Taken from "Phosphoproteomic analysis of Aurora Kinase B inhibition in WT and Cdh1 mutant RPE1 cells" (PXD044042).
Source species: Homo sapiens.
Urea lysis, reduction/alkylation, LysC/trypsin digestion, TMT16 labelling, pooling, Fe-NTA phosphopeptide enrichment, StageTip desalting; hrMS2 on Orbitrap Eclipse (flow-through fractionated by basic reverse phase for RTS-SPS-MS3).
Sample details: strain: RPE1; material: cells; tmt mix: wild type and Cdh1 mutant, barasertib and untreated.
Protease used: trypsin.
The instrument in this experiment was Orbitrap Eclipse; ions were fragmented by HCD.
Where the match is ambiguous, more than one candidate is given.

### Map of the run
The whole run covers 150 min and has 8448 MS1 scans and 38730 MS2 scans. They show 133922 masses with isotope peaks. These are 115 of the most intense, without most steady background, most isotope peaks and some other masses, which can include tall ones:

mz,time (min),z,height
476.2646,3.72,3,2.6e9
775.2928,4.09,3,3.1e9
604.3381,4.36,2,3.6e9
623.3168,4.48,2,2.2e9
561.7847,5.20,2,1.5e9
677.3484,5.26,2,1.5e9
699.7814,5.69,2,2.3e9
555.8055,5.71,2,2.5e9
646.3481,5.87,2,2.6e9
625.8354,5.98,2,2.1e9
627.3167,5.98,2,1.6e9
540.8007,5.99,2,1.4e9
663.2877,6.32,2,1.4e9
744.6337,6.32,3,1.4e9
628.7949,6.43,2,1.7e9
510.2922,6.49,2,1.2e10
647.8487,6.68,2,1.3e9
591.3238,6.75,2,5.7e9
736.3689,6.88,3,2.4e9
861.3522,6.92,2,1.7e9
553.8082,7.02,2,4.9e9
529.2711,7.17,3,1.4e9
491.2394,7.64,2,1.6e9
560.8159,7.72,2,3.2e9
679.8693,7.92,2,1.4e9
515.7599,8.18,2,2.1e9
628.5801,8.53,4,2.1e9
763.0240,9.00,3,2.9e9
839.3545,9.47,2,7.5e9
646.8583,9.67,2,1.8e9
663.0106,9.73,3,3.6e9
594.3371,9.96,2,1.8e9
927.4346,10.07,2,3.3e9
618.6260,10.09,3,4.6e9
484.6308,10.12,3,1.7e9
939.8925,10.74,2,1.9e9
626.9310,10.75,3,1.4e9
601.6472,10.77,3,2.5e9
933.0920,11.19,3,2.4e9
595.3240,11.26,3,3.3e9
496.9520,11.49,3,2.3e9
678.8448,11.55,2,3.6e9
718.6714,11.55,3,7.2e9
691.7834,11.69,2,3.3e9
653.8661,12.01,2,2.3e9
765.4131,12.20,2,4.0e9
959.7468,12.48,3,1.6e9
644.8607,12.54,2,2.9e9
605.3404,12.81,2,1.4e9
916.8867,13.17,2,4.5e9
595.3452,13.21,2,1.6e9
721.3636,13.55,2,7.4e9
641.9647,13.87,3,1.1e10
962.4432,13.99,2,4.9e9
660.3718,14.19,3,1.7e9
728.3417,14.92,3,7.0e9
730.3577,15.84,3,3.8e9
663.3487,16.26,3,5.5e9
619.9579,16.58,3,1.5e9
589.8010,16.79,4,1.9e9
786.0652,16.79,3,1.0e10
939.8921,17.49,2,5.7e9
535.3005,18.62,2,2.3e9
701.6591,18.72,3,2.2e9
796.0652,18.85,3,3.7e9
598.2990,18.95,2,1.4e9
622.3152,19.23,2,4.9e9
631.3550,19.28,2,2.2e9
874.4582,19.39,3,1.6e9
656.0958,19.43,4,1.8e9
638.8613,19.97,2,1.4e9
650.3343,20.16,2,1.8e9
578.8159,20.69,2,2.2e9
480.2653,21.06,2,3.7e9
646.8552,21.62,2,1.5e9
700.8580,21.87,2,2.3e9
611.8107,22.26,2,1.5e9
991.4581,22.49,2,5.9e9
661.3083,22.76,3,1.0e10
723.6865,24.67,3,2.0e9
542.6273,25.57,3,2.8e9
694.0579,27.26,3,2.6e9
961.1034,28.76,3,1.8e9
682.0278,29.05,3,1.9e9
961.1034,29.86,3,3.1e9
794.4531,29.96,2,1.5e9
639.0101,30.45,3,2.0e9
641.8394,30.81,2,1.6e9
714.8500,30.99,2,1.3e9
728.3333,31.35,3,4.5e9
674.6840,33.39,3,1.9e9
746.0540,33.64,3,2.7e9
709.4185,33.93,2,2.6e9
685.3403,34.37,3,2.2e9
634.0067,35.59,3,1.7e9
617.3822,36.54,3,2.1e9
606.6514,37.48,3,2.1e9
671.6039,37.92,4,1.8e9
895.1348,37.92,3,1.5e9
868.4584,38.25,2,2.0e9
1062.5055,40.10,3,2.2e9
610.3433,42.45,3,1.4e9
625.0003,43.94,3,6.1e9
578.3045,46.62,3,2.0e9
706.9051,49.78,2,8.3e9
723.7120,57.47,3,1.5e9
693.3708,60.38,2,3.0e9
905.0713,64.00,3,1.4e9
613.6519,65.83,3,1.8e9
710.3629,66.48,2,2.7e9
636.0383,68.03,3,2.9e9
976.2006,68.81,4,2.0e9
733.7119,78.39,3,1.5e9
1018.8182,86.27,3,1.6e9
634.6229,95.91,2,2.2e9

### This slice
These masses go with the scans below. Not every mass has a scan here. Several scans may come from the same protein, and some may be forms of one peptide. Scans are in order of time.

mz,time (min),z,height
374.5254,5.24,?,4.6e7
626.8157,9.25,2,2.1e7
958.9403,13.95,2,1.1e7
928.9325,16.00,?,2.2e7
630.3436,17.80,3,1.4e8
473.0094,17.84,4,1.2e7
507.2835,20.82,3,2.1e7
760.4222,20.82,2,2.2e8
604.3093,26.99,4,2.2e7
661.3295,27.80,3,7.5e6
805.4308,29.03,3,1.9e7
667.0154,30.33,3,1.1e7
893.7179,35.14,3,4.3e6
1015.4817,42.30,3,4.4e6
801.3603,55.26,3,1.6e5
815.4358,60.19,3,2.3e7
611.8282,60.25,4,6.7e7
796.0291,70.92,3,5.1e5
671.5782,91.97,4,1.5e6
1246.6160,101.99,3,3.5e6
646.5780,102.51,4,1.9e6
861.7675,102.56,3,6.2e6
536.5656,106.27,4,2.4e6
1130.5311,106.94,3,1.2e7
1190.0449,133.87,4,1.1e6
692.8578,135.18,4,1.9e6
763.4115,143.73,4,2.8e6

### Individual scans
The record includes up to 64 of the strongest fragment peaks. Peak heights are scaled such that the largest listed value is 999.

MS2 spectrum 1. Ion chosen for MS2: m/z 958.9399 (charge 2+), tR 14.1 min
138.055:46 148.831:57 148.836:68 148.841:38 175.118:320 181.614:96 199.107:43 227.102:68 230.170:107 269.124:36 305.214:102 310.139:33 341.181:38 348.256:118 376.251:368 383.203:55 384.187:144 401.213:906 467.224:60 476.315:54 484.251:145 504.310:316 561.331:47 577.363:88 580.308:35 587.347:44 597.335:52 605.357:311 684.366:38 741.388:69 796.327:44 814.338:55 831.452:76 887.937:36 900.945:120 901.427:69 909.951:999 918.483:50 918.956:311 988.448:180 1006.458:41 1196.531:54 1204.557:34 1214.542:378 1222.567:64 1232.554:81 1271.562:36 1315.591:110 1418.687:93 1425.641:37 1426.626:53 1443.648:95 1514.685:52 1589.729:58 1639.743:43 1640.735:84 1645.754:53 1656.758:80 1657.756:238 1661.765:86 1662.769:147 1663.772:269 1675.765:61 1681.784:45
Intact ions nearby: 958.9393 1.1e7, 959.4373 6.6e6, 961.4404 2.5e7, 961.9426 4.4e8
Candidate sequences:
#1 [TMTpro]-AQTPESC[Carbamidomethyl]GSLT[Phospho]PER - secure, 99%
From: Filamin A-interacting protein 1-like (FILIP1L, Q4L180)
Fragment matches:
ion	m/z
y1	175.118
internal-TP	199.107
internal-PE	227.102
cleaved tag	305.214
a1	348.256
b1	376.251
y3-H2O	383.203
y3-NH3	384.187
y3	401.213
a2	476.315
y4-H3PO4	484.251
b2	504.310
a3	577.363
b3-H2O	587.347
y5-H3PO4	597.335
b3	605.357
y6-H3PO4	684.366
y7-H3PO4	741.388
b5	831.452
p-H3PO4^2	909.951
b6	918.483
y9-H3PO4	988.448
b9-H2O	1204.557
y11-H3PO4	1214.542
b9	1222.567
y12-H3PO4	1315.591
b11-H3PO4	1418.687
y13-H3PO4	1443.648

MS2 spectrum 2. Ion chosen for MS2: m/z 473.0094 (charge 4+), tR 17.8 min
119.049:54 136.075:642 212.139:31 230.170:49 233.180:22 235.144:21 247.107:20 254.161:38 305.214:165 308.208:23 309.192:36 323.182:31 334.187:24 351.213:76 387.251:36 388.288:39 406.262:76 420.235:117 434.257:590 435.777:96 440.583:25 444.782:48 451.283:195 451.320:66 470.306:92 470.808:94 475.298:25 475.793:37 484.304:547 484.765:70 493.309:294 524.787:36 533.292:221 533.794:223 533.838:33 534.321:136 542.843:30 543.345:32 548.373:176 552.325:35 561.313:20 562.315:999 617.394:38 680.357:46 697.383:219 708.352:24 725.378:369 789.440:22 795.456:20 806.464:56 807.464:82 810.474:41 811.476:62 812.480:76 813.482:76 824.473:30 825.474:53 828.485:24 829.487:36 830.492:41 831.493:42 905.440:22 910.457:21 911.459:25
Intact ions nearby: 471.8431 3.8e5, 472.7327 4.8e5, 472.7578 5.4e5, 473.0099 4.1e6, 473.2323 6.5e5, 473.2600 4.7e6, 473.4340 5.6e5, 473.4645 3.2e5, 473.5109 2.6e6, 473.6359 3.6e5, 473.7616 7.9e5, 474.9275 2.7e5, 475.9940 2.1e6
Candidate sequences:
#1 [TMTpro]-EQYVPPRS[Phospho]PK[TMTpro] - secure, 99%
From: La-related protein 4 (LARP4, Q71RC2)
Fragment matches:
ion	m/z
Imm-Y	136.075
internal-PR	254.161
cleaved tag	305.214
internal-PPR	351.213
y4-H3PO4^2	387.251
a1	406.262
b1	434.257
y5-H3PO4^2	435.777
y1	451.320
y6-H3PO4^2	484.304
y5^2	484.765
y6^2	533.292
y6^2 isotope	533.794
y7-H3PO4^2	533.838
a2	534.321
y2	548.373
b2	562.315
y3-H3PO4	617.394
a3	697.383
b3-NH3	708.352
b3	725.378

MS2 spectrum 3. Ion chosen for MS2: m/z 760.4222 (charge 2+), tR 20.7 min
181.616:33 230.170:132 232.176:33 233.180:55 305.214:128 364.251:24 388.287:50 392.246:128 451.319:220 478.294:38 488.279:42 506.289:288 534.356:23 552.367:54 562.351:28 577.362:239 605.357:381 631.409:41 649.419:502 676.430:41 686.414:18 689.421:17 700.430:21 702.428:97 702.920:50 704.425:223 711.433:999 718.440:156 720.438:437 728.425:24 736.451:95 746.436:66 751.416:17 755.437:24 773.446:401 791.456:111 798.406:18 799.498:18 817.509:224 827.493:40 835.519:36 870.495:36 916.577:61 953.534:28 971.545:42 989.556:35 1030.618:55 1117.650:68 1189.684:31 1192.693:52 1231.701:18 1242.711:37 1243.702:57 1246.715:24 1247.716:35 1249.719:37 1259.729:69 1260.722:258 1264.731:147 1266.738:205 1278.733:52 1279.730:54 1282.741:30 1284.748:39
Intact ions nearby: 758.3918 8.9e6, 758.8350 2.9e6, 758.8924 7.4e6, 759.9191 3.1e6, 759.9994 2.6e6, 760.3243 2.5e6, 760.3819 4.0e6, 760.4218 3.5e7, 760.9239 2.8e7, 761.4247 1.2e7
Candidate sequences:
#1 [TMTpro]-SNVVS[Phospho]PTK[TMTpro] - secure, 99%
From: La-related protein 4 (LARP4, Q71RC2)
Fragment matches:
ion	m/z
cleaved tag	305.214
a1	364.251
b1	392.246
y1	451.319
a2	478.294
b2-H2O	488.279
b2	506.289
y2-H2O	534.356
y2	552.367
a3	577.362
b3	605.357
y3-H2O	631.409
y3	649.419
a4	676.430
b4-H2O	686.414
b4	704.425
p-H3PO4^2	711.433
y4-H3PO4	718.440
p-H2O^2	751.416
b5-H3PO4	773.446
y4-H2O	798.406
y5-H3PO4	817.509
b6-H3PO4	870.495
y6-H3PO4	916.577
b7-H3PO4	971.545
y7-H3PO4	1030.618

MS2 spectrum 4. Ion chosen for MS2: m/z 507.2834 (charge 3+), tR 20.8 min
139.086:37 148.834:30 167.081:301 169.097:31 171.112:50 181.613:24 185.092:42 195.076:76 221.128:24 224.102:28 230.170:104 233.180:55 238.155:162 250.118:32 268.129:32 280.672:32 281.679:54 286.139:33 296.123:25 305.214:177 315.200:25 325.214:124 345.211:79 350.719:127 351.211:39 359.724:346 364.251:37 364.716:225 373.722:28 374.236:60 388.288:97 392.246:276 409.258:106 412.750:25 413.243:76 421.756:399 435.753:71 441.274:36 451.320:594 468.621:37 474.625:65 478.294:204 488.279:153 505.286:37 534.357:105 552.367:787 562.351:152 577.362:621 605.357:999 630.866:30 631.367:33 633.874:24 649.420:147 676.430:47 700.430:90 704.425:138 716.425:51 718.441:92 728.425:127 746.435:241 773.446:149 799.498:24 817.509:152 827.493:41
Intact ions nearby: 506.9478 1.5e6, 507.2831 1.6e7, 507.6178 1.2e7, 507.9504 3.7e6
The same neutral mass as scan 3, in a different charge state and at about the same time. Shared peaks include that scan's b1, b3, b4, y1, y2 and y3.
Candidate sequences:
#1 [TMTpro]-SNVVS[Phospho]PTK[TMTpro] - secure, 99%
From: La-related protein 4 (LARP4, Q71RC2)
Fragment matches:
ion	m/z
cleaved tag	305.214
y3^2	325.214
y4-H3PO4^2	359.724
a1	364.251
b1	392.246
y5-H3PO4^2	409.258
y1	451.320
p-H3PO4^3	474.625
a2	478.294
b2-H2O	488.279
y2-H2O	534.357
y2	552.367
a3	577.362
b3	605.357
y3	649.420
a4	676.430
b4	704.425
y4-H3PO4	718.441
b5-H3PO4	773.446
y5-H3PO4	817.509

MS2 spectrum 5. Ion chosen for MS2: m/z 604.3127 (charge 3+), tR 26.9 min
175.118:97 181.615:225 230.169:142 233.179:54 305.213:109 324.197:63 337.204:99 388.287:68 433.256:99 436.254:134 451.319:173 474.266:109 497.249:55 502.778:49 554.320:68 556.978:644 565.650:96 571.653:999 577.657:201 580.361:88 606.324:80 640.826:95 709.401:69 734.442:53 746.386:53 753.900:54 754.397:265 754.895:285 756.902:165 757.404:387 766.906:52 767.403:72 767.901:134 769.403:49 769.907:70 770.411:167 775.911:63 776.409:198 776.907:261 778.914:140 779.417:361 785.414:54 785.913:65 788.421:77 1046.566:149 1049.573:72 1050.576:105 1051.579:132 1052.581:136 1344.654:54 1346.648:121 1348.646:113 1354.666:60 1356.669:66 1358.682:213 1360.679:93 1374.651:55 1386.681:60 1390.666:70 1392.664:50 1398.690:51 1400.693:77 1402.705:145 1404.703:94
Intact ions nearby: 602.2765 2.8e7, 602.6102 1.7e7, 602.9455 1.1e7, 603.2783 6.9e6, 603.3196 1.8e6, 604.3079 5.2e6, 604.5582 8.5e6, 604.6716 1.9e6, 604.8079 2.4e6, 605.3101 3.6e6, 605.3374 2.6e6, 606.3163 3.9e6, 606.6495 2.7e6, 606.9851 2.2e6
Candidate sequences:
#1 [TMTpro]-MTS[Phospho]IEREEK[TMTpro] - favoured, 65%
#2 [TMTpro]-MT[Phospho]SIEREEK[TMTpro] - outside chance, 30%
The fragments leave the site open.
From: Nucleosome-remodeling factor subunit BPTF (BPTF, Q12830)
Fragment matches for the first candidate:
ion	m/z
cleaved tag	305.213
y4^2	433.256
b1	436.254
y1	451.319
b6-H3PO4^2	502.778
y6^2	554.320
p-H3PO4^3	571.653
y2	580.361
b3-H3PO4	606.324
y3	709.401

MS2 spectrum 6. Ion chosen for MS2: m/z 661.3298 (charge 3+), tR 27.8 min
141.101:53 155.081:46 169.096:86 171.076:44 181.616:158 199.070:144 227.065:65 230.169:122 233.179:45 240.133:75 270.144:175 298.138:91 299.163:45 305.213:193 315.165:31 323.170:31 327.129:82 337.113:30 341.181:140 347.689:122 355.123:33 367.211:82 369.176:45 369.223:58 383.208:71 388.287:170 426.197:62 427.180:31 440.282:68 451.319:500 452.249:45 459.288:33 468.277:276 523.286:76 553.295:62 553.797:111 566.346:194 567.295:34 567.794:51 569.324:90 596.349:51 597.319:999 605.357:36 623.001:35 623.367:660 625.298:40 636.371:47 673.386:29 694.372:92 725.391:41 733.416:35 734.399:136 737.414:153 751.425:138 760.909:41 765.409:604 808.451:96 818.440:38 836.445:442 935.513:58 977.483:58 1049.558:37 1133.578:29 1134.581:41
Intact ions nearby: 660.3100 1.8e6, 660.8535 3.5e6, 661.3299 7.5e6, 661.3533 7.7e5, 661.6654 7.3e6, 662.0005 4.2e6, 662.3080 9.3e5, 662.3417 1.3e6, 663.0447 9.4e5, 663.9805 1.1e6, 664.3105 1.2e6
Candidate sequences:
#1 [TMTpro]-YEPAAVS[Phospho]EQGDK[TMTpro] - secure, 99%
From: Sodium/potassium-transporting ATPase subunit alpha-1 (ATP1A1, P05023)
Fragment matches:
ion	m/z
internal-PA-CO	141.101
internal-PA	169.096
internal-PAA	240.133
internal-EPA	298.138
cleaved tag	305.213
y4-H2O^2	367.211
internal-EPAA	369.176
a1	440.282
y1	451.319
b1	468.277
y2	566.346
a2	569.324
b2	597.319
y3-H2O	605.357
y3	623.367
b3	694.372
y4-H2O	733.416
y4-NH3	734.399
a4	737.414
y4	751.425
b4	765.409
a5	808.451
b5-H2O	818.440
b5	836.445
b6	935.513
b8-H3PO4	1133.578
b8-H3PO4 isotope	1134.581

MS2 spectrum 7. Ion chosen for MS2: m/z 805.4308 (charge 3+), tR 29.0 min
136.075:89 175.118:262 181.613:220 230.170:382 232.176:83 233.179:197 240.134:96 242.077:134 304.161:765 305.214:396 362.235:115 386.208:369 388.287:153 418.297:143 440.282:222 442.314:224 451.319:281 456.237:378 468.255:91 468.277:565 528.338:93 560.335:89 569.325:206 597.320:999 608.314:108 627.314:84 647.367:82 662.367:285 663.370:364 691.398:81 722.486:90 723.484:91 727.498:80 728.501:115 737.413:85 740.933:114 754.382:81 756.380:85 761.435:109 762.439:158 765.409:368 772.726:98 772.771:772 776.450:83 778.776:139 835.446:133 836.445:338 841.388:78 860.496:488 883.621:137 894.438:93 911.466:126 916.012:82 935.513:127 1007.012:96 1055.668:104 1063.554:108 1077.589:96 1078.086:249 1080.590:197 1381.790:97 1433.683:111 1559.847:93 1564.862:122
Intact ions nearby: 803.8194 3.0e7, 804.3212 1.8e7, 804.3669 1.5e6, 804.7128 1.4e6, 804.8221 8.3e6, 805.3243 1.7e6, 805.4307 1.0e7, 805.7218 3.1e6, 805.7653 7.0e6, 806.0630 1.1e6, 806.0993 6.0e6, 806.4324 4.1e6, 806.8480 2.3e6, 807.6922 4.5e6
Relative to scan 6, this peptide measures about 432.30 Da heavier. The peaks in common include scan 6's b1, b2, b4, b5, b6 and y1. Moved by the same mass: scan 6's y3 to 1055.668 (y4 here).
Candidate sequences:
#1 [TMTpro]-YEPAAVS[Phospho]EQGDK[TMTpro]K[TMTpro] - secure, 99%
From: Sodium/potassium-transporting ATPase subunit alpha-1 (ATP1A1, P05023)
Fragment matches:
ion	m/z
Imm-Y	136.075
internal-PAA	240.134
cleaved tag	305.214
a1	440.282
y2^2	442.314
y1	451.319
b1	468.277
y4^2	528.338
a2	569.325
b2	597.320
y7-H3PO4^2	691.398
a4	737.413
y8-H3PO4^2	740.933
b4	765.409
p-H3PO4^3	772.771
y9-H3PO4^2	776.450
b5	836.445
y11-H3PO4^2	860.496
y2	883.621
b6	935.513
y4	1055.668
y7-H3PO4	1381.790
b11-H3PO4	1433.683

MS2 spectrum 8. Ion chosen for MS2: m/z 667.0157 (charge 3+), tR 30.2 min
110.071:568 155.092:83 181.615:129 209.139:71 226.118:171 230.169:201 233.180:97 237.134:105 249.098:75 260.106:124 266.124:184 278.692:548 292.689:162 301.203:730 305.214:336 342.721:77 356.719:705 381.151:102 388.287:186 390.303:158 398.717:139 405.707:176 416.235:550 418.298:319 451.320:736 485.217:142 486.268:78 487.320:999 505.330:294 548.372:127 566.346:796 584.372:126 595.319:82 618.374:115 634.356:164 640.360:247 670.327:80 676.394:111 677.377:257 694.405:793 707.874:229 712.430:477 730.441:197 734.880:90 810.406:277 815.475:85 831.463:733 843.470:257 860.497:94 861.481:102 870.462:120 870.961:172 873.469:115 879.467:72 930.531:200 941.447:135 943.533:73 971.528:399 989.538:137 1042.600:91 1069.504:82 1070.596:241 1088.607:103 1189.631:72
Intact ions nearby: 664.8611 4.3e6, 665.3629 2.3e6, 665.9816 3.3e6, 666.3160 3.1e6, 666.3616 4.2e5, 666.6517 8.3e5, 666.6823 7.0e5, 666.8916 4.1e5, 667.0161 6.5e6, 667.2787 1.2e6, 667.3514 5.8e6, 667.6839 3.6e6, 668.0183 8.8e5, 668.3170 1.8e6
Candidate sequences:
#1 [TMTpro]-LS[Phospho]PQMQVHQDK[TMTpro] - secure, 99%
From: Nucleosome-remodeling factor subunit BPTF (BPTF, Q12830)
Fragment matches:
ion	m/z
Imm-H	110.071
internal-VH-CO	209.139
internal-PQ	226.118
internal-VH	237.134
internal-QM	260.106
internal-HQ	266.124
cleaved tag	305.214
internal-HQD	381.151
a1	390.303
y4^2	416.235
b1	418.298
y1	451.320
internal-PQMQ	485.217
b2-H3PO4	487.320
y2	566.346
b3-H3PO4	584.372
y7^2	595.319
p-H3PO4^3	634.356
y3-H2O	676.394
y3-NH3	677.377
y3	694.405
y9^2	707.874
b4-H3PO4	712.430
b4	810.406
y4	831.463
b5-H3PO4	843.470
y5	930.531
b5	941.447
b6-H3PO4	971.528
b6	1069.504
b7-H3PO4	1070.596
y7	1189.631

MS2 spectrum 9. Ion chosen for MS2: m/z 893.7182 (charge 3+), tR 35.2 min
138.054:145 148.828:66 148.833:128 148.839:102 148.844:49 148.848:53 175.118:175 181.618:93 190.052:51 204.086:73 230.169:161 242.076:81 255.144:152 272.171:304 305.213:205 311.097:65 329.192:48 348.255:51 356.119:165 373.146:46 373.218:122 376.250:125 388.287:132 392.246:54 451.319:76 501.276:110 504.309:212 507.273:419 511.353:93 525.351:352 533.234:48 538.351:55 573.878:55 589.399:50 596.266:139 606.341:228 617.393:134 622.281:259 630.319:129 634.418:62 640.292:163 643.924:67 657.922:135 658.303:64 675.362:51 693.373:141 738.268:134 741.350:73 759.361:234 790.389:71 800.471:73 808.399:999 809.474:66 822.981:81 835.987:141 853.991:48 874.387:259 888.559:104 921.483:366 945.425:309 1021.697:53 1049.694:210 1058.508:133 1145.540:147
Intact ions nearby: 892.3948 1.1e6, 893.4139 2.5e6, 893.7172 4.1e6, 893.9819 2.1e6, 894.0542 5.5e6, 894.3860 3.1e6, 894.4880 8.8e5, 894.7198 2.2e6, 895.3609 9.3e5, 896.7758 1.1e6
Candidate sequences:
#1 [TMTpro]-SDVSDIGS[Phospho]DNC[Carbamidomethyl]SLADEEQTPR - probable, 95%
From: Brefeldin A-inhibited guanine nucleotide-exchange protein 3 (ARFGEF3, Q5TH69)
Fragment matches:
ion	m/z
y1	175.118
y2-NH3	255.144
y2	272.171
cleaved tag	305.213
y3	373.218
b1	392.246
y4	501.276
b2	507.273
b3	606.341
y5	630.319
b4-H2O	675.362
b4	693.373
y6-H2O	741.350
y6	759.361
b5-H2O	790.389
b5	808.399
y7	874.387
b6	921.483
y8	945.425
y9	1058.508
y10	1145.540

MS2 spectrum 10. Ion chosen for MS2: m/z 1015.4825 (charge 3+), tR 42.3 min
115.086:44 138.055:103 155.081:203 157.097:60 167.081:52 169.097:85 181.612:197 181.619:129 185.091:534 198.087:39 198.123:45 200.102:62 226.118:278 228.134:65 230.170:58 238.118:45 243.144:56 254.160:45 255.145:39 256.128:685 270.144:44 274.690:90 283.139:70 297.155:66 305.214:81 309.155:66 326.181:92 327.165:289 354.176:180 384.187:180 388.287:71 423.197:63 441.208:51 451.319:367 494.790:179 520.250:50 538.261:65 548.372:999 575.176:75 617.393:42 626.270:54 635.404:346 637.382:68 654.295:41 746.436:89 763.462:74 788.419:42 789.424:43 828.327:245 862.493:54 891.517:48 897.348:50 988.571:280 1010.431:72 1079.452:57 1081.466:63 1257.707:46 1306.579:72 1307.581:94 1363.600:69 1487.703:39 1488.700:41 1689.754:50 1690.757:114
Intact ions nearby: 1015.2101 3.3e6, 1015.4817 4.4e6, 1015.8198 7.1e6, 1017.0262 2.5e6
Candidate sequences:
#1 [Acetyl]-AAAAGPGAALS[Phospho]PRPC[Carbamidomethyl]DSDPATPGAQSPK[TMTpro] - favoured, 75%
#2 [Acetyl]-AAAAGPGAALSPRPC[Carbamidomethyl]DS[Phospho]DPATPGAQSPK[TMTpro] - outside chance, 15%
#3 something else - outside chance, 10%
The fragments leave the site open.
From: PHD finger protein 10 (PHF10, Q8WUB8)
Fragment matches for the first candidate:
ion	m/z
internal-GP	155.081
a2	157.097
b2-H2O	167.081
internal-PA	169.097
b2	185.091
internal-AQ	200.102
internal-AGP	226.118
a3	228.134
b3-H2O	238.118
internal-PR	254.160
b3	256.128
internal-PAT	270.144
y2^2	274.690
internal-AGPG	283.139
internal-AAGP	297.155
cleaved tag	305.214
b4-H2O	309.155
b4	327.165
internal-PGAQ	354.176
b5	384.187
internal-PGAQS	441.208
y1	451.319
y7^2	494.790
b7-H2O	520.250
b7	538.261
y2	548.372
internal-PC[Carbamidomethyl]DSD	575.176
y3-H2O	617.393
internal-PRPC[Carbamidomethyl]D	626.270
y3	635.404
y4-NH3	746.436
y4	763.462
y6	891.517
y7	988.571
y10	1257.707
b16-H3PO4	1487.703
b16-H3PO4 isotope	1488.700
b18-H3PO4	1689.754

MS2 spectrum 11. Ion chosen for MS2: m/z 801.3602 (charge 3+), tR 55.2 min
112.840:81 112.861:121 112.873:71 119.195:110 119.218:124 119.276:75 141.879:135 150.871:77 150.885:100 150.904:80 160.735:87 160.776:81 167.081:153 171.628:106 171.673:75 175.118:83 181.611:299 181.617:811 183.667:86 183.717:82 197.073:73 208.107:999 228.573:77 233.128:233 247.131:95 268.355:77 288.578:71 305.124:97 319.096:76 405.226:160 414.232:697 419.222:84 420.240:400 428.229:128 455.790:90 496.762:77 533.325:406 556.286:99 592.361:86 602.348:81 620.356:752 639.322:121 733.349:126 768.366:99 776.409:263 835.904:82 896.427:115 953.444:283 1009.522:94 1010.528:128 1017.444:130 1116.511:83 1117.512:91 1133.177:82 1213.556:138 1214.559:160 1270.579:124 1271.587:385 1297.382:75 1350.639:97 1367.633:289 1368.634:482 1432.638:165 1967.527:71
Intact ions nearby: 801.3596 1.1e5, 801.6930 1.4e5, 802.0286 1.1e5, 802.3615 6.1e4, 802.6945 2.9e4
Candidate sequences:
#1 [TMTpro]-DLSSS[Phospho]PPGPYGQEM[Oxidation]YAFR - uncertain, 60%
#2 [TMTpro]-DLSS[Phospho]SPPGPYGQEM[Oxidation]YAFR - outside chance, 25%
#3 something else - outside chance, 15%
The fragments leave the site open.
From: 5'-AMP-activated protein kinase subunit beta-2 (PRKAB2, O43741)
Fragment matches for the first candidate:
ion	m/z
y1	175.118
b1	420.240
b2	533.325
y4	556.286
a3	592.361
b3-H2O	602.348
b3	620.356
y5-CH4SO	639.322
y6-CH4SO	768.366
b5-H3PO4	776.409
y7-CH4SO	896.427
y8-CH4SO	953.444
y8	1017.444
y9-CH4SO	1116.511
y9-CH4SO isotope	1117.512
y10-CH4SO	1213.556
y10-CH4SO isotope	1214.559
y11-CH4SO	1270.579
y12-CH4SO	1367.633
y12-CH4SO isotope	1368.634

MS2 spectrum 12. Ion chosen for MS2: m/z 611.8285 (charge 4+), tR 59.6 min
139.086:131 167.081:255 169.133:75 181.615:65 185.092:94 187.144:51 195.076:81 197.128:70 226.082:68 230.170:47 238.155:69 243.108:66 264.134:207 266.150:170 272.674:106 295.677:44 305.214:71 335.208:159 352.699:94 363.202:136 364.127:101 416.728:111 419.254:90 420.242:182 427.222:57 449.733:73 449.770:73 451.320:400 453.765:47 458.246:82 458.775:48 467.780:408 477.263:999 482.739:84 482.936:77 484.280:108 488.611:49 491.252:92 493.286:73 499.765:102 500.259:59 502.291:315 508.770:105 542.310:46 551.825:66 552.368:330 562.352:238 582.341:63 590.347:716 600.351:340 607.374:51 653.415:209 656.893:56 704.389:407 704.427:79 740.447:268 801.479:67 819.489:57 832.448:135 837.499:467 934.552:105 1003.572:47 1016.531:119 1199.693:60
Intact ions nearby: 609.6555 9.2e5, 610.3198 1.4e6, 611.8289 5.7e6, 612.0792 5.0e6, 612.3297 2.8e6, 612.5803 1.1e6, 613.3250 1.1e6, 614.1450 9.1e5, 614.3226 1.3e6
Candidate sequences:
#1 [TMTpro]-DGLNQTTIPVS[Phospho]PPSTTK[TMTpro] - secure, 98%
From: La-related protein 4 (LARP4, Q71RC2)
Fragment matches:
ion	m/z
internal-PS-H2O	167.081
internal-PV-CO	169.133
internal-PS	185.092
internal-PV	197.128
internal-NQ	243.108
cleaved tag	305.214
internal-PVS[Phospho]	364.127
y5^2	419.254
b1	420.242
y1	451.320
y6-H2O^2	458.775
y6^2	467.780
b2	477.263
y7-H3PO4^2	502.291
y8-H3PO4^2	551.825
y2	552.368
a3	562.352
b3	590.347
y9-H3PO4^2	600.351
y3	653.415
y10-H3PO4^2	656.893
b4	704.389
y4	740.447
y5-H2O	819.489
b5	832.448
y5	837.499
y6	934.552
y7-H3PO4	1003.572
b7-H2O	1016.531
y9-H3PO4	1199.693

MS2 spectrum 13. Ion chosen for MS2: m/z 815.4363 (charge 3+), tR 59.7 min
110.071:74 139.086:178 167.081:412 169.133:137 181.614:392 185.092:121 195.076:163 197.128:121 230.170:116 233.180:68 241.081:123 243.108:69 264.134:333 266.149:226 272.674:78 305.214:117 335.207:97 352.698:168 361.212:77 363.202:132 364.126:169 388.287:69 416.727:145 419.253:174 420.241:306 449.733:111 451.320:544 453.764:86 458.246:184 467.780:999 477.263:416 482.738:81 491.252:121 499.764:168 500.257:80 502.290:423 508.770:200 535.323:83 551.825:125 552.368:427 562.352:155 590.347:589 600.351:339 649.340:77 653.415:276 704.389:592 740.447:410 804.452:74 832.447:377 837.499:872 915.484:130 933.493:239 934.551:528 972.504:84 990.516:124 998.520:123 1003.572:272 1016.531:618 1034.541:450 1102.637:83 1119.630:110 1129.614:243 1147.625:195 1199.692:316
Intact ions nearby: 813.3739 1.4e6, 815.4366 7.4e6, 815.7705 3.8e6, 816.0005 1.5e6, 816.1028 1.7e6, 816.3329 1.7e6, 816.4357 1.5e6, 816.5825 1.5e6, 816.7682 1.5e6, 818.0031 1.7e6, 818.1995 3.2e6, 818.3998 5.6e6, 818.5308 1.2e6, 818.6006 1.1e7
Same neutral mass as scan 12, at another charge and at about the same time. Shared peaks include that scan's y1, y2, y3, y4, y5, y5^2, y6 and y6^2.
Candidate sequences:
#1 [TMTpro]-DGLNQTTIPVS[Phospho]PPSTTK[TMTpro] - secure, 99%
From: La-related protein 4 (LARP4, Q71RC2)
Fragment matches:
ion	m/z
internal-PS-H2O	167.081
internal-PV-CO	169.133
internal-PS	185.092
internal-PV	197.128
internal-NQ	243.108
cleaved tag	305.214
internal-PVS[Phospho]	364.126
y5^2	419.253
b1	420.241
y1	451.320
y6^2	467.780
b2	477.263
y7-H3PO4^2	502.290
y8-H3PO4^2	551.825
y2	552.368
a3	562.352
b3	590.347
y9-H3PO4^2	600.351
y9^2	649.340
y3	653.415
b4	704.389
y4	740.447
a5	804.452
b5	832.447
y5	837.499
b6-H2O	915.484
b6	933.493
y6	934.551
y7-H3PO4	1003.572
b7-H2O	1016.531
b7	1034.541
y8-H3PO4	1102.637
a8	1119.630
b8-H2O	1129.614
b8	1147.625
y9-H3PO4	1199.692

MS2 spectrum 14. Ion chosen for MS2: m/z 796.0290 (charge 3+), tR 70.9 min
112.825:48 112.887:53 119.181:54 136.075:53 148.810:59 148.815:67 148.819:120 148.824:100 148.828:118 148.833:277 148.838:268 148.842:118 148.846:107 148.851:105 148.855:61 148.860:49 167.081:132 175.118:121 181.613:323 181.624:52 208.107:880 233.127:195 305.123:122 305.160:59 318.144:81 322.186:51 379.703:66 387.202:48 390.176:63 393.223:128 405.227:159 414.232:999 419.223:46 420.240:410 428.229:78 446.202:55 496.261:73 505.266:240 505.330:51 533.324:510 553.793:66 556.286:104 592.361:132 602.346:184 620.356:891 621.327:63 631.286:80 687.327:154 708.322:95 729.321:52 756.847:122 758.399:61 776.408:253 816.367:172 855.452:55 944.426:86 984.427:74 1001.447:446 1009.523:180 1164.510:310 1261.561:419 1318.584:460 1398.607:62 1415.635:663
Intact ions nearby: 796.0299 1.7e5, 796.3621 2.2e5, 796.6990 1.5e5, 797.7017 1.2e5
Candidate sequences:
#1 [TMTpro]-DLSSS[Phospho]PPGPYGQEMYAFR - favoured, 75%
#2 [TMTpro]-DLSS[Phospho]SPPGPYGQEMYAFR - outside chance, 25%
The fragments leave the site open.
From: 5'-AMP-activated protein kinase subunit beta-2 (PRKAB2, O43741)
Fragment matches for the first candidate:
ion	m/z
Imm-Y	136.075
y1	175.118
y2-NH3	305.160
internal-GPY	318.144
y2	322.186
y3	393.223
b1	420.240
internal-PYGQ	446.202
a2	505.330
b2	533.324
y4	556.286
a3	592.361
b3-H2O	602.346
b3	620.356
y10^2	631.286
y5	687.327
y12^2	708.322
y13^2	756.847
b5-H3PO4	776.408
y6	816.367
y7	944.426
y8-NH3	984.427
y8	1001.447
y9	1164.510
y10	1261.561
y11	1318.584
y12-NH3	1398.607
y12	1415.635

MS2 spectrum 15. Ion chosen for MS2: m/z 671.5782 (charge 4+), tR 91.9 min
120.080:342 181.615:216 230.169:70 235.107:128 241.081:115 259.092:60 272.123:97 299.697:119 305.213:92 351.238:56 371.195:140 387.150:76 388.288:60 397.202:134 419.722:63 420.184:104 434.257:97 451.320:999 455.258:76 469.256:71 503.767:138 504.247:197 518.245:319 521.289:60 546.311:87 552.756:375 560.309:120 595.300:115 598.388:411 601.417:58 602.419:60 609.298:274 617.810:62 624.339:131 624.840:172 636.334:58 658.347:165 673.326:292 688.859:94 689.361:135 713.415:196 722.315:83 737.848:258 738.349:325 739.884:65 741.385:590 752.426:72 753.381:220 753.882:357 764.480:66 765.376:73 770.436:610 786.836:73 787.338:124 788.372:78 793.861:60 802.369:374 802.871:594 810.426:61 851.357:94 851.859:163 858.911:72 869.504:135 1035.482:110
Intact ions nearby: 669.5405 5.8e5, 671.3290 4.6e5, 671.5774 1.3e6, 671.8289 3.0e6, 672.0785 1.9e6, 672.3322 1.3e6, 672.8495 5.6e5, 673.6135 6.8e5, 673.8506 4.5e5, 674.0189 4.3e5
Candidate sequences:
#1 [TMTpro]-ESHT[Phospho]PVS[Phospho]IQEEIVGDFK[TMTpro] - secure, 99%
From: Nucleosome-remodeling factor subunit BPTF (BPTF, Q12830)
Fragment matches:
ion	m/z
Imm-F	120.080
internal-EE-H2O	241.081
internal-EE	259.092
internal-VGD	272.123
y2^2	299.697
cleaved tag	305.213
b4-H3PO4^2	371.195
internal-QEE	387.150
b5-H3PO4^2	419.722
b4^2	420.184
b1	434.257
y1	451.320
b6-H3PO4^2	469.256
b6^2	518.245
b2	521.289
b7-H3PO4^2	552.756
y2	598.388
b8-H3PO4^2	609.298
b3	658.347
b9-H3PO4^2	673.326
y3	713.415
b9^2	722.315
b10-H3PO4^2	737.848
b10-H3PO4^2 isotope	738.349
b4-H3PO4	741.385
y4-H2O	752.426
y4	770.436
b10^2	786.836
b10^2 isotope	787.338
b11-H3PO4^2	802.369
b11-H3PO4^2 isotope	802.871
b11^2	851.357
b11^2 isotope	851.859
b12-H3PO4^2	858.911
y5	869.504
b6	1035.482

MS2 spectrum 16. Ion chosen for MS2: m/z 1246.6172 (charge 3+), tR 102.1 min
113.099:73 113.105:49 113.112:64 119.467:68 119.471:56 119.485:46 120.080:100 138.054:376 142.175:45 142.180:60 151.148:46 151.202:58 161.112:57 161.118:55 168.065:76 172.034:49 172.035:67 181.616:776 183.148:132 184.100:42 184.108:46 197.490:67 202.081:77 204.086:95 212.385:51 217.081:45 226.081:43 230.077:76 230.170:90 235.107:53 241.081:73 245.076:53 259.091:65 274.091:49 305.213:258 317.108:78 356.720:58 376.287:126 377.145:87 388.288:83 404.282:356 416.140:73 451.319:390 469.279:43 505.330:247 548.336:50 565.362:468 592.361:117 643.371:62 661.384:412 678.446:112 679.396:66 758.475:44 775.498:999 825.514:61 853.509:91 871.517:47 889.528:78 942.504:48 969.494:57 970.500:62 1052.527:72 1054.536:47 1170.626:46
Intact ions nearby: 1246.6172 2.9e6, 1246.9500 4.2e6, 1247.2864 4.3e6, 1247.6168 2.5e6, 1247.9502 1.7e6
Candidate sequences:
#1 [TMTpro]-VTSS[Phospho]PITSEEESNLSNDFIDENGLPINK[TMTpro] - favoured, 75%
#2 [TMTpro]-VTSSPIT[Phospho]SEEESNLSNDFIDENGLPINK[TMTpro] - outside chance, 5%
#3 [TMTpro]-VTSSPITS[Phospho]EEESNLSNDFIDENGLPINK[TMTpro] - outside chance, 5%
#4 something else - outside chance, 15%
The fragments leave the site open.
From: Nucleosome-remodeling factor subunit BPTF (BPTF, Q12830)
Fragment matches for the first candidate:
ion	m/z
Imm-F	120.080
internal-SN	202.081
internal-SE	217.081
internal-ND	230.077
internal-EE-H2O	241.081
internal-DE	245.076
internal-EE	259.091
cleaved tag	305.213
internal-SND	317.108
a1	376.287
internal-NDF	377.145
b1	404.282
internal-DENG	416.140
y1	451.319
b2	505.330
y2-NH3	548.336
y2	565.362
b3	592.361
b4-H3PO4	661.384
y3	678.446
y4-NH3	758.475
y4	775.498
b6-H3PO4	871.517
b6	969.494
b6 isotope	970.500
b7-H2O	1052.527

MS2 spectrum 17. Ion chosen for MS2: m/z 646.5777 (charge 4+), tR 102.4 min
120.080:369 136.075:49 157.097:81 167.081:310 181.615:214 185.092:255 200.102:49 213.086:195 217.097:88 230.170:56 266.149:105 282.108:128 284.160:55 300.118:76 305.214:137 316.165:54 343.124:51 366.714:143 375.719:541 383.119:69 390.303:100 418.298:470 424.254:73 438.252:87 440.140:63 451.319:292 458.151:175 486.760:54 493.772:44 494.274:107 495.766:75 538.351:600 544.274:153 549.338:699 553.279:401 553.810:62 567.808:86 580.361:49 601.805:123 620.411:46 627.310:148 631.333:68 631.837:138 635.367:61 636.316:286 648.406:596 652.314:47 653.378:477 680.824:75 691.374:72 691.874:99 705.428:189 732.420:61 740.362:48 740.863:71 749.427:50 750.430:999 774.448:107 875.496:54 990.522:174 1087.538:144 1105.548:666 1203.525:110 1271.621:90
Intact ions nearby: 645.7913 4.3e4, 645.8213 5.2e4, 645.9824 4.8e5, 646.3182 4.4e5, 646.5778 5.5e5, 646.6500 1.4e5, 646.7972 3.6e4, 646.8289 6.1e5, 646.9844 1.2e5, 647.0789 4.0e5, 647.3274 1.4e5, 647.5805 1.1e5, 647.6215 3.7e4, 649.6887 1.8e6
Candidate sequences:
#1 [TMTpro]-IMVGS[Phospho]TDDPSVFSLPDSK[TMTpro] - favoured, 80%
#2 [TMTpro]-IMVGST[Phospho]DDPSVFSLPDSK[TMTpro] - outside chance, 20%
The fragments leave the site open.
From: 5'-AMP-activated protein kinase subunit beta-2 (PRKAB2, O43741)
Fragment matches for the first candidate:
ion	m/z
Imm-F	120.080
internal-VG	157.097
internal-PS-H2O	167.081
internal-PS	185.092
internal-DP	213.086
internal-PSV-H2O	266.149
internal-DPS-H2O	282.108
internal-PSV	284.160
internal-DPS	300.118
cleaved tag	305.214
y4-H2O^2	366.714
y4^2	375.719
a1	390.303
b1	418.298
y1	451.319
y2	538.351
b2	549.338
a3	620.411
y3-H2O	635.367
b3	648.406
y3	653.378
b4	705.428
y4-H2O	732.420
y4	750.430
b5-H3PO4	774.448
b6-H3PO4	875.496
b7-H3PO4	990.522
b8-H3PO4	1105.548
b8	1203.525

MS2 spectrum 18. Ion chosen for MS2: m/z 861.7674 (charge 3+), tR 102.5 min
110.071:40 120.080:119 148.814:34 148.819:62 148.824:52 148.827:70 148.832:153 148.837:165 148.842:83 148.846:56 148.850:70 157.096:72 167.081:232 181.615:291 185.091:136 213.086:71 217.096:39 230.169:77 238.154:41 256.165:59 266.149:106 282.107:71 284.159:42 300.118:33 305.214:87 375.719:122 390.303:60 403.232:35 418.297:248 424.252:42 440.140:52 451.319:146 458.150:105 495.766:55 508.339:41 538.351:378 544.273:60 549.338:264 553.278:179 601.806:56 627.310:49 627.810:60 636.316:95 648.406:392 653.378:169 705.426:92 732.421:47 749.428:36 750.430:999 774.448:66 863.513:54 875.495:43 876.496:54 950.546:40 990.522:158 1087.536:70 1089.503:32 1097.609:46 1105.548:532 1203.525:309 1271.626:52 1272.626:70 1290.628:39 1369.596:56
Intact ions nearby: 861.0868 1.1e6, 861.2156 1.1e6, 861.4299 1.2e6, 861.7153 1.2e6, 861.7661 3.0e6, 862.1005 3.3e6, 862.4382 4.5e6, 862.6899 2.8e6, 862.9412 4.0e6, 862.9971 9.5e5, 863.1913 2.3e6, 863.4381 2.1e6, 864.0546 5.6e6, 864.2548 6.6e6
Candidate sequences:
#1 [TMTpro]-IMVGS[Phospho]TDDPSVFSLPDSK[TMTpro] - favoured, 75%
#2 [TMTpro]-IMVGST[Phospho]DDPSVFSLPDSK[TMTpro] - outside chance, 20%
The fragments leave the site open.
From: 5'-AMP-activated protein kinase subunit beta-2 (PRKAB2, O43741)
Fragment matches for the first candidate:
ion	m/z
Imm-F	120.080
internal-VG	157.096
internal-PS-H2O	167.081
internal-PS	185.091
internal-DP	213.086
internal-PSV-H2O	266.149
internal-DPS-H2O	282.107
internal-PSV	284.159
internal-DPS	300.118
cleaved tag	305.214
y4^2	375.719
a1	390.303
b1	418.297
y1	451.319
y2	538.351
b2	549.338
b3	648.406
y3	653.378
b4	705.426
y4-H2O	732.421
y4	750.430
b5-H3PO4	774.448
y5	863.513
b6-H3PO4	875.495
y6	950.546
b7-H3PO4	990.522
y7	1097.609
b8-H3PO4	1105.548
b8	1203.525
b10-H2O	1369.596

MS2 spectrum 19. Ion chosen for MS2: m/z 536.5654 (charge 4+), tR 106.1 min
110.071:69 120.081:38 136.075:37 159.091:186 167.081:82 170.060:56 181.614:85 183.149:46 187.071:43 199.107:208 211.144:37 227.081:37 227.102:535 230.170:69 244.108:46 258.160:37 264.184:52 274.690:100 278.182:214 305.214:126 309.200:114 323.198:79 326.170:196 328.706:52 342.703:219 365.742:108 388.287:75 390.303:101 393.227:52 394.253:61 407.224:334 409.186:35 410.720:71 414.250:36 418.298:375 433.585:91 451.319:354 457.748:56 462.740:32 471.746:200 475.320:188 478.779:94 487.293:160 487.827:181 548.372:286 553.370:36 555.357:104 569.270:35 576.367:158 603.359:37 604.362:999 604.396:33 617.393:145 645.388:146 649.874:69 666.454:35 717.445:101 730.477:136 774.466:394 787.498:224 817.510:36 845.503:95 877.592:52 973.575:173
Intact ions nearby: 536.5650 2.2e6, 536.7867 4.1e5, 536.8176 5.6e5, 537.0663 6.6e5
Candidate sequences:
#1 [TMTpro]-IGELGAPEVWGLS[Dehydrated]PK[TMTpro] - probable, 90%
From: NF-kappa-B-activating protein (NKAP, Q8N5F7)
Fragment matches:
ion	m/z
Imm-W	159.091
internal-S[Dehydrated]P	167.081
internal-GE	187.071
internal-PE-CO	199.107
internal-PE	227.102
internal-WG	244.108
y2^2	274.690
cleaved tag	305.214
y3^2	309.200
internal-PEV	326.170
y4^2	365.742
a1	390.303
y5^2	394.253
b1	418.298
y1	451.319
b2	475.320
y6-NH3^2	478.779
y6^2	487.293
y2	548.372
internal-PEVWG	569.270
a3	576.367
b3	604.362
y3	617.393
y9^2	649.874
b4	717.445
y4	730.477
b5	774.466
y5	787.498
a6	817.510
b6	845.503
y6	973.575

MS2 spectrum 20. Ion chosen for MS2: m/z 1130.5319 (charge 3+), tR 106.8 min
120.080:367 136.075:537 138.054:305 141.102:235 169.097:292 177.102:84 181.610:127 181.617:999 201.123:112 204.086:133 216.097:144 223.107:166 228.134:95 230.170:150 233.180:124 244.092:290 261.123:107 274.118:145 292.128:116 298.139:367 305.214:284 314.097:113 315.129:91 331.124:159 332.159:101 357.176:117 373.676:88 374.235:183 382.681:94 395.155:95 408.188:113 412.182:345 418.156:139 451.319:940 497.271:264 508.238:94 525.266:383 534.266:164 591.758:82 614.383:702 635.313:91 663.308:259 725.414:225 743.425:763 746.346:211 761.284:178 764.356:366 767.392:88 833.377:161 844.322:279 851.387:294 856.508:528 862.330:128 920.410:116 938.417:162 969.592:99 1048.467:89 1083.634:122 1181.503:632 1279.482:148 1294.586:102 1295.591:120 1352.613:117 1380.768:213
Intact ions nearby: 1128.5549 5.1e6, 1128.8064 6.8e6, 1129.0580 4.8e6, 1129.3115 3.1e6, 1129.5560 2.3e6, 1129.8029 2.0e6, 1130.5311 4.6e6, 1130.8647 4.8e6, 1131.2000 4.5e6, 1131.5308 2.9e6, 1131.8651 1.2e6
Candidate sequences:
#1 [TMTpro]-S[Phospho]C[Carbamidomethyl]ETSSQDLGFSYYPAENLIEYK[TMTpro] - secure, 99%
From: PHD finger protein 10 (PHF10, Q8WUB8)
Fragment matches:
ion	m/z
Imm-F	120.080
Imm-Y	136.075
internal-PA-CO	141.102
internal-PA	169.097
internal-SQ	216.097
internal-NL	228.134
internal-QD	244.092
internal-YP	261.123
internal-GFS-H2O	274.118
internal-GFS	292.128
internal-PAE	298.139
cleaved tag	305.214
internal-AEN	315.129
internal-SQD	331.124
internal-YPA	332.159
internal-QDL	357.176
internal-PAEN	412.182
internal-SSQD	418.156
y1	451.319
internal-PAENL	525.266
b2-H3PO4	534.266
y2	614.383
b3-H3PO4	663.308
y3-H2O	725.414
y3	743.425
b3	761.284
b4-H3PO4	764.356
b4-H2O	844.322
b5-H3PO4	851.387
y4	856.508
b4	862.330
b6-H3PO4	938.417
y5	969.592
y6	1083.634
b8-H3PO4	1181.503
b8	1279.482
b9-H3PO4	1294.586
b9-H3PO4 isotope	1295.591
y9	1380.768

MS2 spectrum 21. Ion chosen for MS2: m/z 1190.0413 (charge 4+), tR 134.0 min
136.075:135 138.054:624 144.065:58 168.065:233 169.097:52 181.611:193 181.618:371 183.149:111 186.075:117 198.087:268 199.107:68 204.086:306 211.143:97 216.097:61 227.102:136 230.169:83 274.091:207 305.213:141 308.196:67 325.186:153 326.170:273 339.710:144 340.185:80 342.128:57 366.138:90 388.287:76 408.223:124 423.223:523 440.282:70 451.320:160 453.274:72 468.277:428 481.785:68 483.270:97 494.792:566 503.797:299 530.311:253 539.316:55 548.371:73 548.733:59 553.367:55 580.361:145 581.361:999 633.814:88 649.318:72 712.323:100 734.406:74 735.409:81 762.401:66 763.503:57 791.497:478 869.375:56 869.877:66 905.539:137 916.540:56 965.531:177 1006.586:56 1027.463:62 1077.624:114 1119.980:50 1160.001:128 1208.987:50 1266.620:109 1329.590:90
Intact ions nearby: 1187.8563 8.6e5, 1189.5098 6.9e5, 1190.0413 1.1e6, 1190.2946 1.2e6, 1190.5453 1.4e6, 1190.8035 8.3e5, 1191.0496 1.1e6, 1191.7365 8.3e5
Candidate sequences:
#1 [TMTpro]-YLPLNTALY[Phospho]EPPLDPELPALDSDGDS[Phospho]DDGEDGRGDEK[TMTpro] - uncertain, 60%
#2 [TMTpro]-YLPLNTALYEPPLDPELPALDS[Phospho]DGDS[Phospho]DDGEDGRGDEK[TMTpro] - outside chance, 25%
#3 [TMTpro]-YLPLNTALY[Phospho]EPPLDPELPALDS[Phospho]DGDSDDGEDGRGDEK[TMTpro] - outside chance, 5%
The fragments leave the site open.
From: PHD finger protein 10 (PHF10, Q8WUB8)
Fragment matches for the first candidate:
ion	m/z
Imm-Y	136.075
cleaved tag	305.213
internal-PPL	308.196
internal-PLN	325.186
internal-PLD	326.170
internal-PEL	340.185
internal-DPE	342.128
internal-PPLD	423.223
a1	440.282
y1	451.320
b1	468.277
y6^2	483.270
a2	553.367
y2	580.361
b2	581.361
y9^2	633.814
internal-PPLDPE	649.318
a4	763.503
b4	791.497
y14-H3PO4^2	869.375
y14-H3PO4^2 isotope	869.877
b5	905.539
y6	965.531
b6	1006.586
b7	1077.624
y19-H3PO4^2	1119.980
y20-NH3^2	1208.987
y9	1266.620

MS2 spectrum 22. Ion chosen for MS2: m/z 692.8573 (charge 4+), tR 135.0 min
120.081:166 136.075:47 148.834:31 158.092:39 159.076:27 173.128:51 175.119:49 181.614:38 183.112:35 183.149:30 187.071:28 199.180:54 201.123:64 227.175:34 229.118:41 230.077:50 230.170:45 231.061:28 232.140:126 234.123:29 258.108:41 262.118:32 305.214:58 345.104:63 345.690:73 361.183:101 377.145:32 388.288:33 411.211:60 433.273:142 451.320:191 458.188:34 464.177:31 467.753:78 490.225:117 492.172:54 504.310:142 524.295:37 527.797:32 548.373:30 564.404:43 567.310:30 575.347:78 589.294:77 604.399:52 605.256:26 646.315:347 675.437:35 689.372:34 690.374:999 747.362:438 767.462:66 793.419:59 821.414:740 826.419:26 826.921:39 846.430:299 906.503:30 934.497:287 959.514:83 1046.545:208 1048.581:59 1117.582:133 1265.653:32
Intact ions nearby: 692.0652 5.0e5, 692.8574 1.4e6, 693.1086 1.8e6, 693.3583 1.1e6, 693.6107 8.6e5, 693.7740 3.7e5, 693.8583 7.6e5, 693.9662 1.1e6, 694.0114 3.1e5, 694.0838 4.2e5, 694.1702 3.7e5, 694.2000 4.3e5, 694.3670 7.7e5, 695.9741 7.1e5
Candidate sequences:
#1 [TMTpro]-QAADMILLDDNFASIVTGVEEGR - secure, 99%
From: Sodium/potassium-transporting ATPase subunit alpha-1 (ATP1A1, P05023) (or a close relative)
Fragment matches:
ion	m/z
Imm-F	120.081
y1-NH3	158.092
internal-AS	159.076
internal-SI-CO	173.128
y1	175.119
internal-SI-H2O	183.112
internal-AD	187.071
internal-IL-CO	199.180
internal-SI	201.123
internal-IL	227.175
internal-LD	229.118
internal-DN	230.077
internal-DD	231.061
y2	232.140
internal-NF-CO	234.123
internal-AAD	258.108
internal-NF	262.118
cleaved tag	305.214
internal-DDN	345.104
y3	361.183
internal-DNF	377.145
b1	433.273
internal-LDDN	458.188
y4	490.225
internal-DDNF	492.172
b2	504.310
b3	575.347
y5	589.294
y6	646.315
b4	690.374
y7	747.362
a5	793.419
b5	821.414
y8	846.430
a6	906.503
b6	934.497
y9	959.514
y10	1046.545
y11	1117.582

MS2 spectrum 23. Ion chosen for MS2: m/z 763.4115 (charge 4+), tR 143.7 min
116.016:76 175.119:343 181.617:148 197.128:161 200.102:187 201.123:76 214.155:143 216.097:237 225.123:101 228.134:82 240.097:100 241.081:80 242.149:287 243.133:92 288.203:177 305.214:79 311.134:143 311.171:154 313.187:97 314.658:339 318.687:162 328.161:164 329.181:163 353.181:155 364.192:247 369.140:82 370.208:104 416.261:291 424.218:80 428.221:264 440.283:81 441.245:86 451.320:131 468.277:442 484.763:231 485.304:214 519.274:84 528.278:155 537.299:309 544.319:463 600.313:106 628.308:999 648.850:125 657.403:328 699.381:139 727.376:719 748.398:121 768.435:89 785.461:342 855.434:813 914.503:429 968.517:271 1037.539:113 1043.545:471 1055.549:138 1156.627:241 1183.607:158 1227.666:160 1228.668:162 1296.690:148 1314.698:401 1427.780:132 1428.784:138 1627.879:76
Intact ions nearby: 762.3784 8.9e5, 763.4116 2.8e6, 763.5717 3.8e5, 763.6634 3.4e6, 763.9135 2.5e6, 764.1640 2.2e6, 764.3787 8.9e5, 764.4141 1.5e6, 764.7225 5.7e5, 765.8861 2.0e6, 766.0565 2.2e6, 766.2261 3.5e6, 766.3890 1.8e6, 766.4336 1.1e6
Candidate sequences:
#1 [TMTpro]-YC[Carbamidomethyl]VQLSQIQAQISALEEQLQQIR - secure, 99%
From: Keratin, type I cytoskeletal 10 (KRT10, P13645) (or a close relative), a common contaminant
Fragment matches:
ion	m/z
y1	175.119
internal-QA	200.102
internal-LS	201.123
internal-QL-CO	214.155
internal-SQ	216.097
internal-LE-H2O	225.123
internal-VQ	228.134
internal-QL	242.149
internal-LE	243.133
y2	288.203
cleaved tag	305.214
internal-QLS-H2O	311.171
internal-IQA	313.187
internal-QAQ	328.161
internal-QLS	329.181
internal-QIQ	370.208
y3	416.261
a1	440.283
internal-QIQA	441.245
b1	468.277
y4	544.319
a2	600.313
b2	628.308
y11-H2O^2	648.850
y5	657.403
a3	699.381
b3	727.376
y6-NH3	768.435
y6	785.461
b4	855.434
y7	914.503
b5	968.517
b6-H2O	1037.539
y8	1043.545
b6	1055.549
y9	1156.627
b7	1183.607
y10	1227.666
y10 isotope	1228.668
b8	1296.690
y11	1314.698
y12	1427.780
y12 isotope	1428.784

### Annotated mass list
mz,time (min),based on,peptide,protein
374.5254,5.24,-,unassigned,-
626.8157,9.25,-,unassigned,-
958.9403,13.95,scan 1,[TMTpro]-AQTPESC[Carbamidomethyl]GSLT[Phospho]PER,FILIP1L
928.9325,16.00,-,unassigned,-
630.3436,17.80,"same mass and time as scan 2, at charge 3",[TMTpro]-EQYVPPRS[Phospho]PK[TMTpro],LARP4
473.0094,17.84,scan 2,[TMTpro]-EQYVPPRS[Phospho]PK[TMTpro],LARP4
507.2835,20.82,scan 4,[TMTpro]-SNVVS[Phospho]PTK[TMTpro],LARP4
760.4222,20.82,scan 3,[TMTpro]-SNVVS[Phospho]PTK[TMTpro],LARP4
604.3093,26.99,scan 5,[TMTpro]-MTS[Phospho]IEREEK[TMTpro] (site uncertain),BPTF
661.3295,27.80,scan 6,[TMTpro]-YEPAAVS[Phospho]EQGDK[TMTpro],ATP1A1
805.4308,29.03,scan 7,[TMTpro]-YEPAAVS[Phospho]EQGDK[TMTpro]K[TMTpro],ATP1A1
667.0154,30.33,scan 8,[TMTpro]-LS[Phospho]PQMQVHQDK[TMTpro],BPTF
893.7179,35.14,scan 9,[TMTpro]-SDVSDIGS[Phospho]DNC[Carbamidomethyl]SLADEEQTPR,ARFGEF3
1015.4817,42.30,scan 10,[Acetyl]-AAAAGPGAALS[Phospho]PRPC[Carbamidomethyl]DSDPATPGAQSPK[TMTpro] (site uncertain),PHF10
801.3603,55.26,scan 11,[TMTpro]-DLSSS[Phospho]PPGPYGQEM[Oxidation]YAFR (site uncertain),PRKAB2
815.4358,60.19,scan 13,[TMTpro]-DGLNQTTIPVS[Phospho]PPSTTK[TMTpro],LARP4
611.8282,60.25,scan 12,[TMTpro]-DGLNQTTIPVS[Phospho]PPSTTK[TMTpro],LARP4
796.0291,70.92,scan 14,[TMTpro]-DLSSS[Phospho]PPGPYGQEMYAFR (site uncertain),PRKAB2
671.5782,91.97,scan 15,[TMTpro]-ESHT[Phospho]PVS[Phospho]IQEEIVGDFK[TMTpro],BPTF
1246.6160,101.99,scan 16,[TMTpro]-VTSS[Phospho]PITSEEESNLSNDFIDENGLPINK[TMTpro] (site uncertain),BPTF
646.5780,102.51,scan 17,[TMTpro]-IMVGS[Phospho]TDDPSVFSLPDSK[TMTpro] (site uncertain),PRKAB2
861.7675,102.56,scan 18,[TMTpro]-IMVGS[Phospho]TDDPSVFSLPDSK[TMTpro] (site uncertain),PRKAB2
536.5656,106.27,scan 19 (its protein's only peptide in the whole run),[TMTpro]-IGELGAPEVWGLS[Dehydrated]PK[TMTpro],NKAP (rests on one peptide)
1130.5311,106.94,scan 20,[TMTpro]-S[Phospho]C[Carbamidomethyl]ETSSQDLGFSYYPAENLIEYK[TMTpro],PHF10
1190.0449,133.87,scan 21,[TMTpro]-YLPLNTALY[Phospho]EPPLDPELPALDSDGDS[Phospho]DDGEDGRGDEK[TMTpro] (site uncertain),PHF10
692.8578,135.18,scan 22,[TMTpro]-QAADMILLDDNFASIVTGVEEGR,ATP1A1 (or a close relative)
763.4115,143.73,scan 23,[TMTpro]-YC[Carbamidomethyl]VQLSQIQAQISALEEQLQQIR,"KRT10 (or a close relative), a contaminant"

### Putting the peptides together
- Scans 2, 3, 4, 12 and 13: 3 peptides of La-related protein 4 (LARP4, Q71RC2). These scans cover residues 573-589, 643-650 and 715-724 of its 724 residues.
- Scans 5, 8, 15 and 16: 4 peptides of Nucleosome-remodeling factor subunit BPTF (BPTF, Q12830). These scans cover residues 736-752, 978-986, 1670-1697 and 2369-2379 of its 3046 residues.
- Scans 6, 7 and 22: 3 peptides of Sodium/potassium-transporting ATPase subunit alpha-1 (ATP1A1, P05023). These scans cover residues 10-22 and 744-766 of its 1023 residues. 1 of the peptides could also come from a close relative.
- Scans 10, 20 and 21: 3 peptides of PHD finger protein 10 (PHF10, Q8WUB8). These scans cover residues 2-29, 56-78 and 276-312 of its 498 residues.
- Scans 11, 14, 17 and 18: 2 peptides of 5'-AMP-activated protein kinase subunit beta-2 (PRKAB2, O43741). These scans cover residues 35-52 and 180-197 of its 272 residues.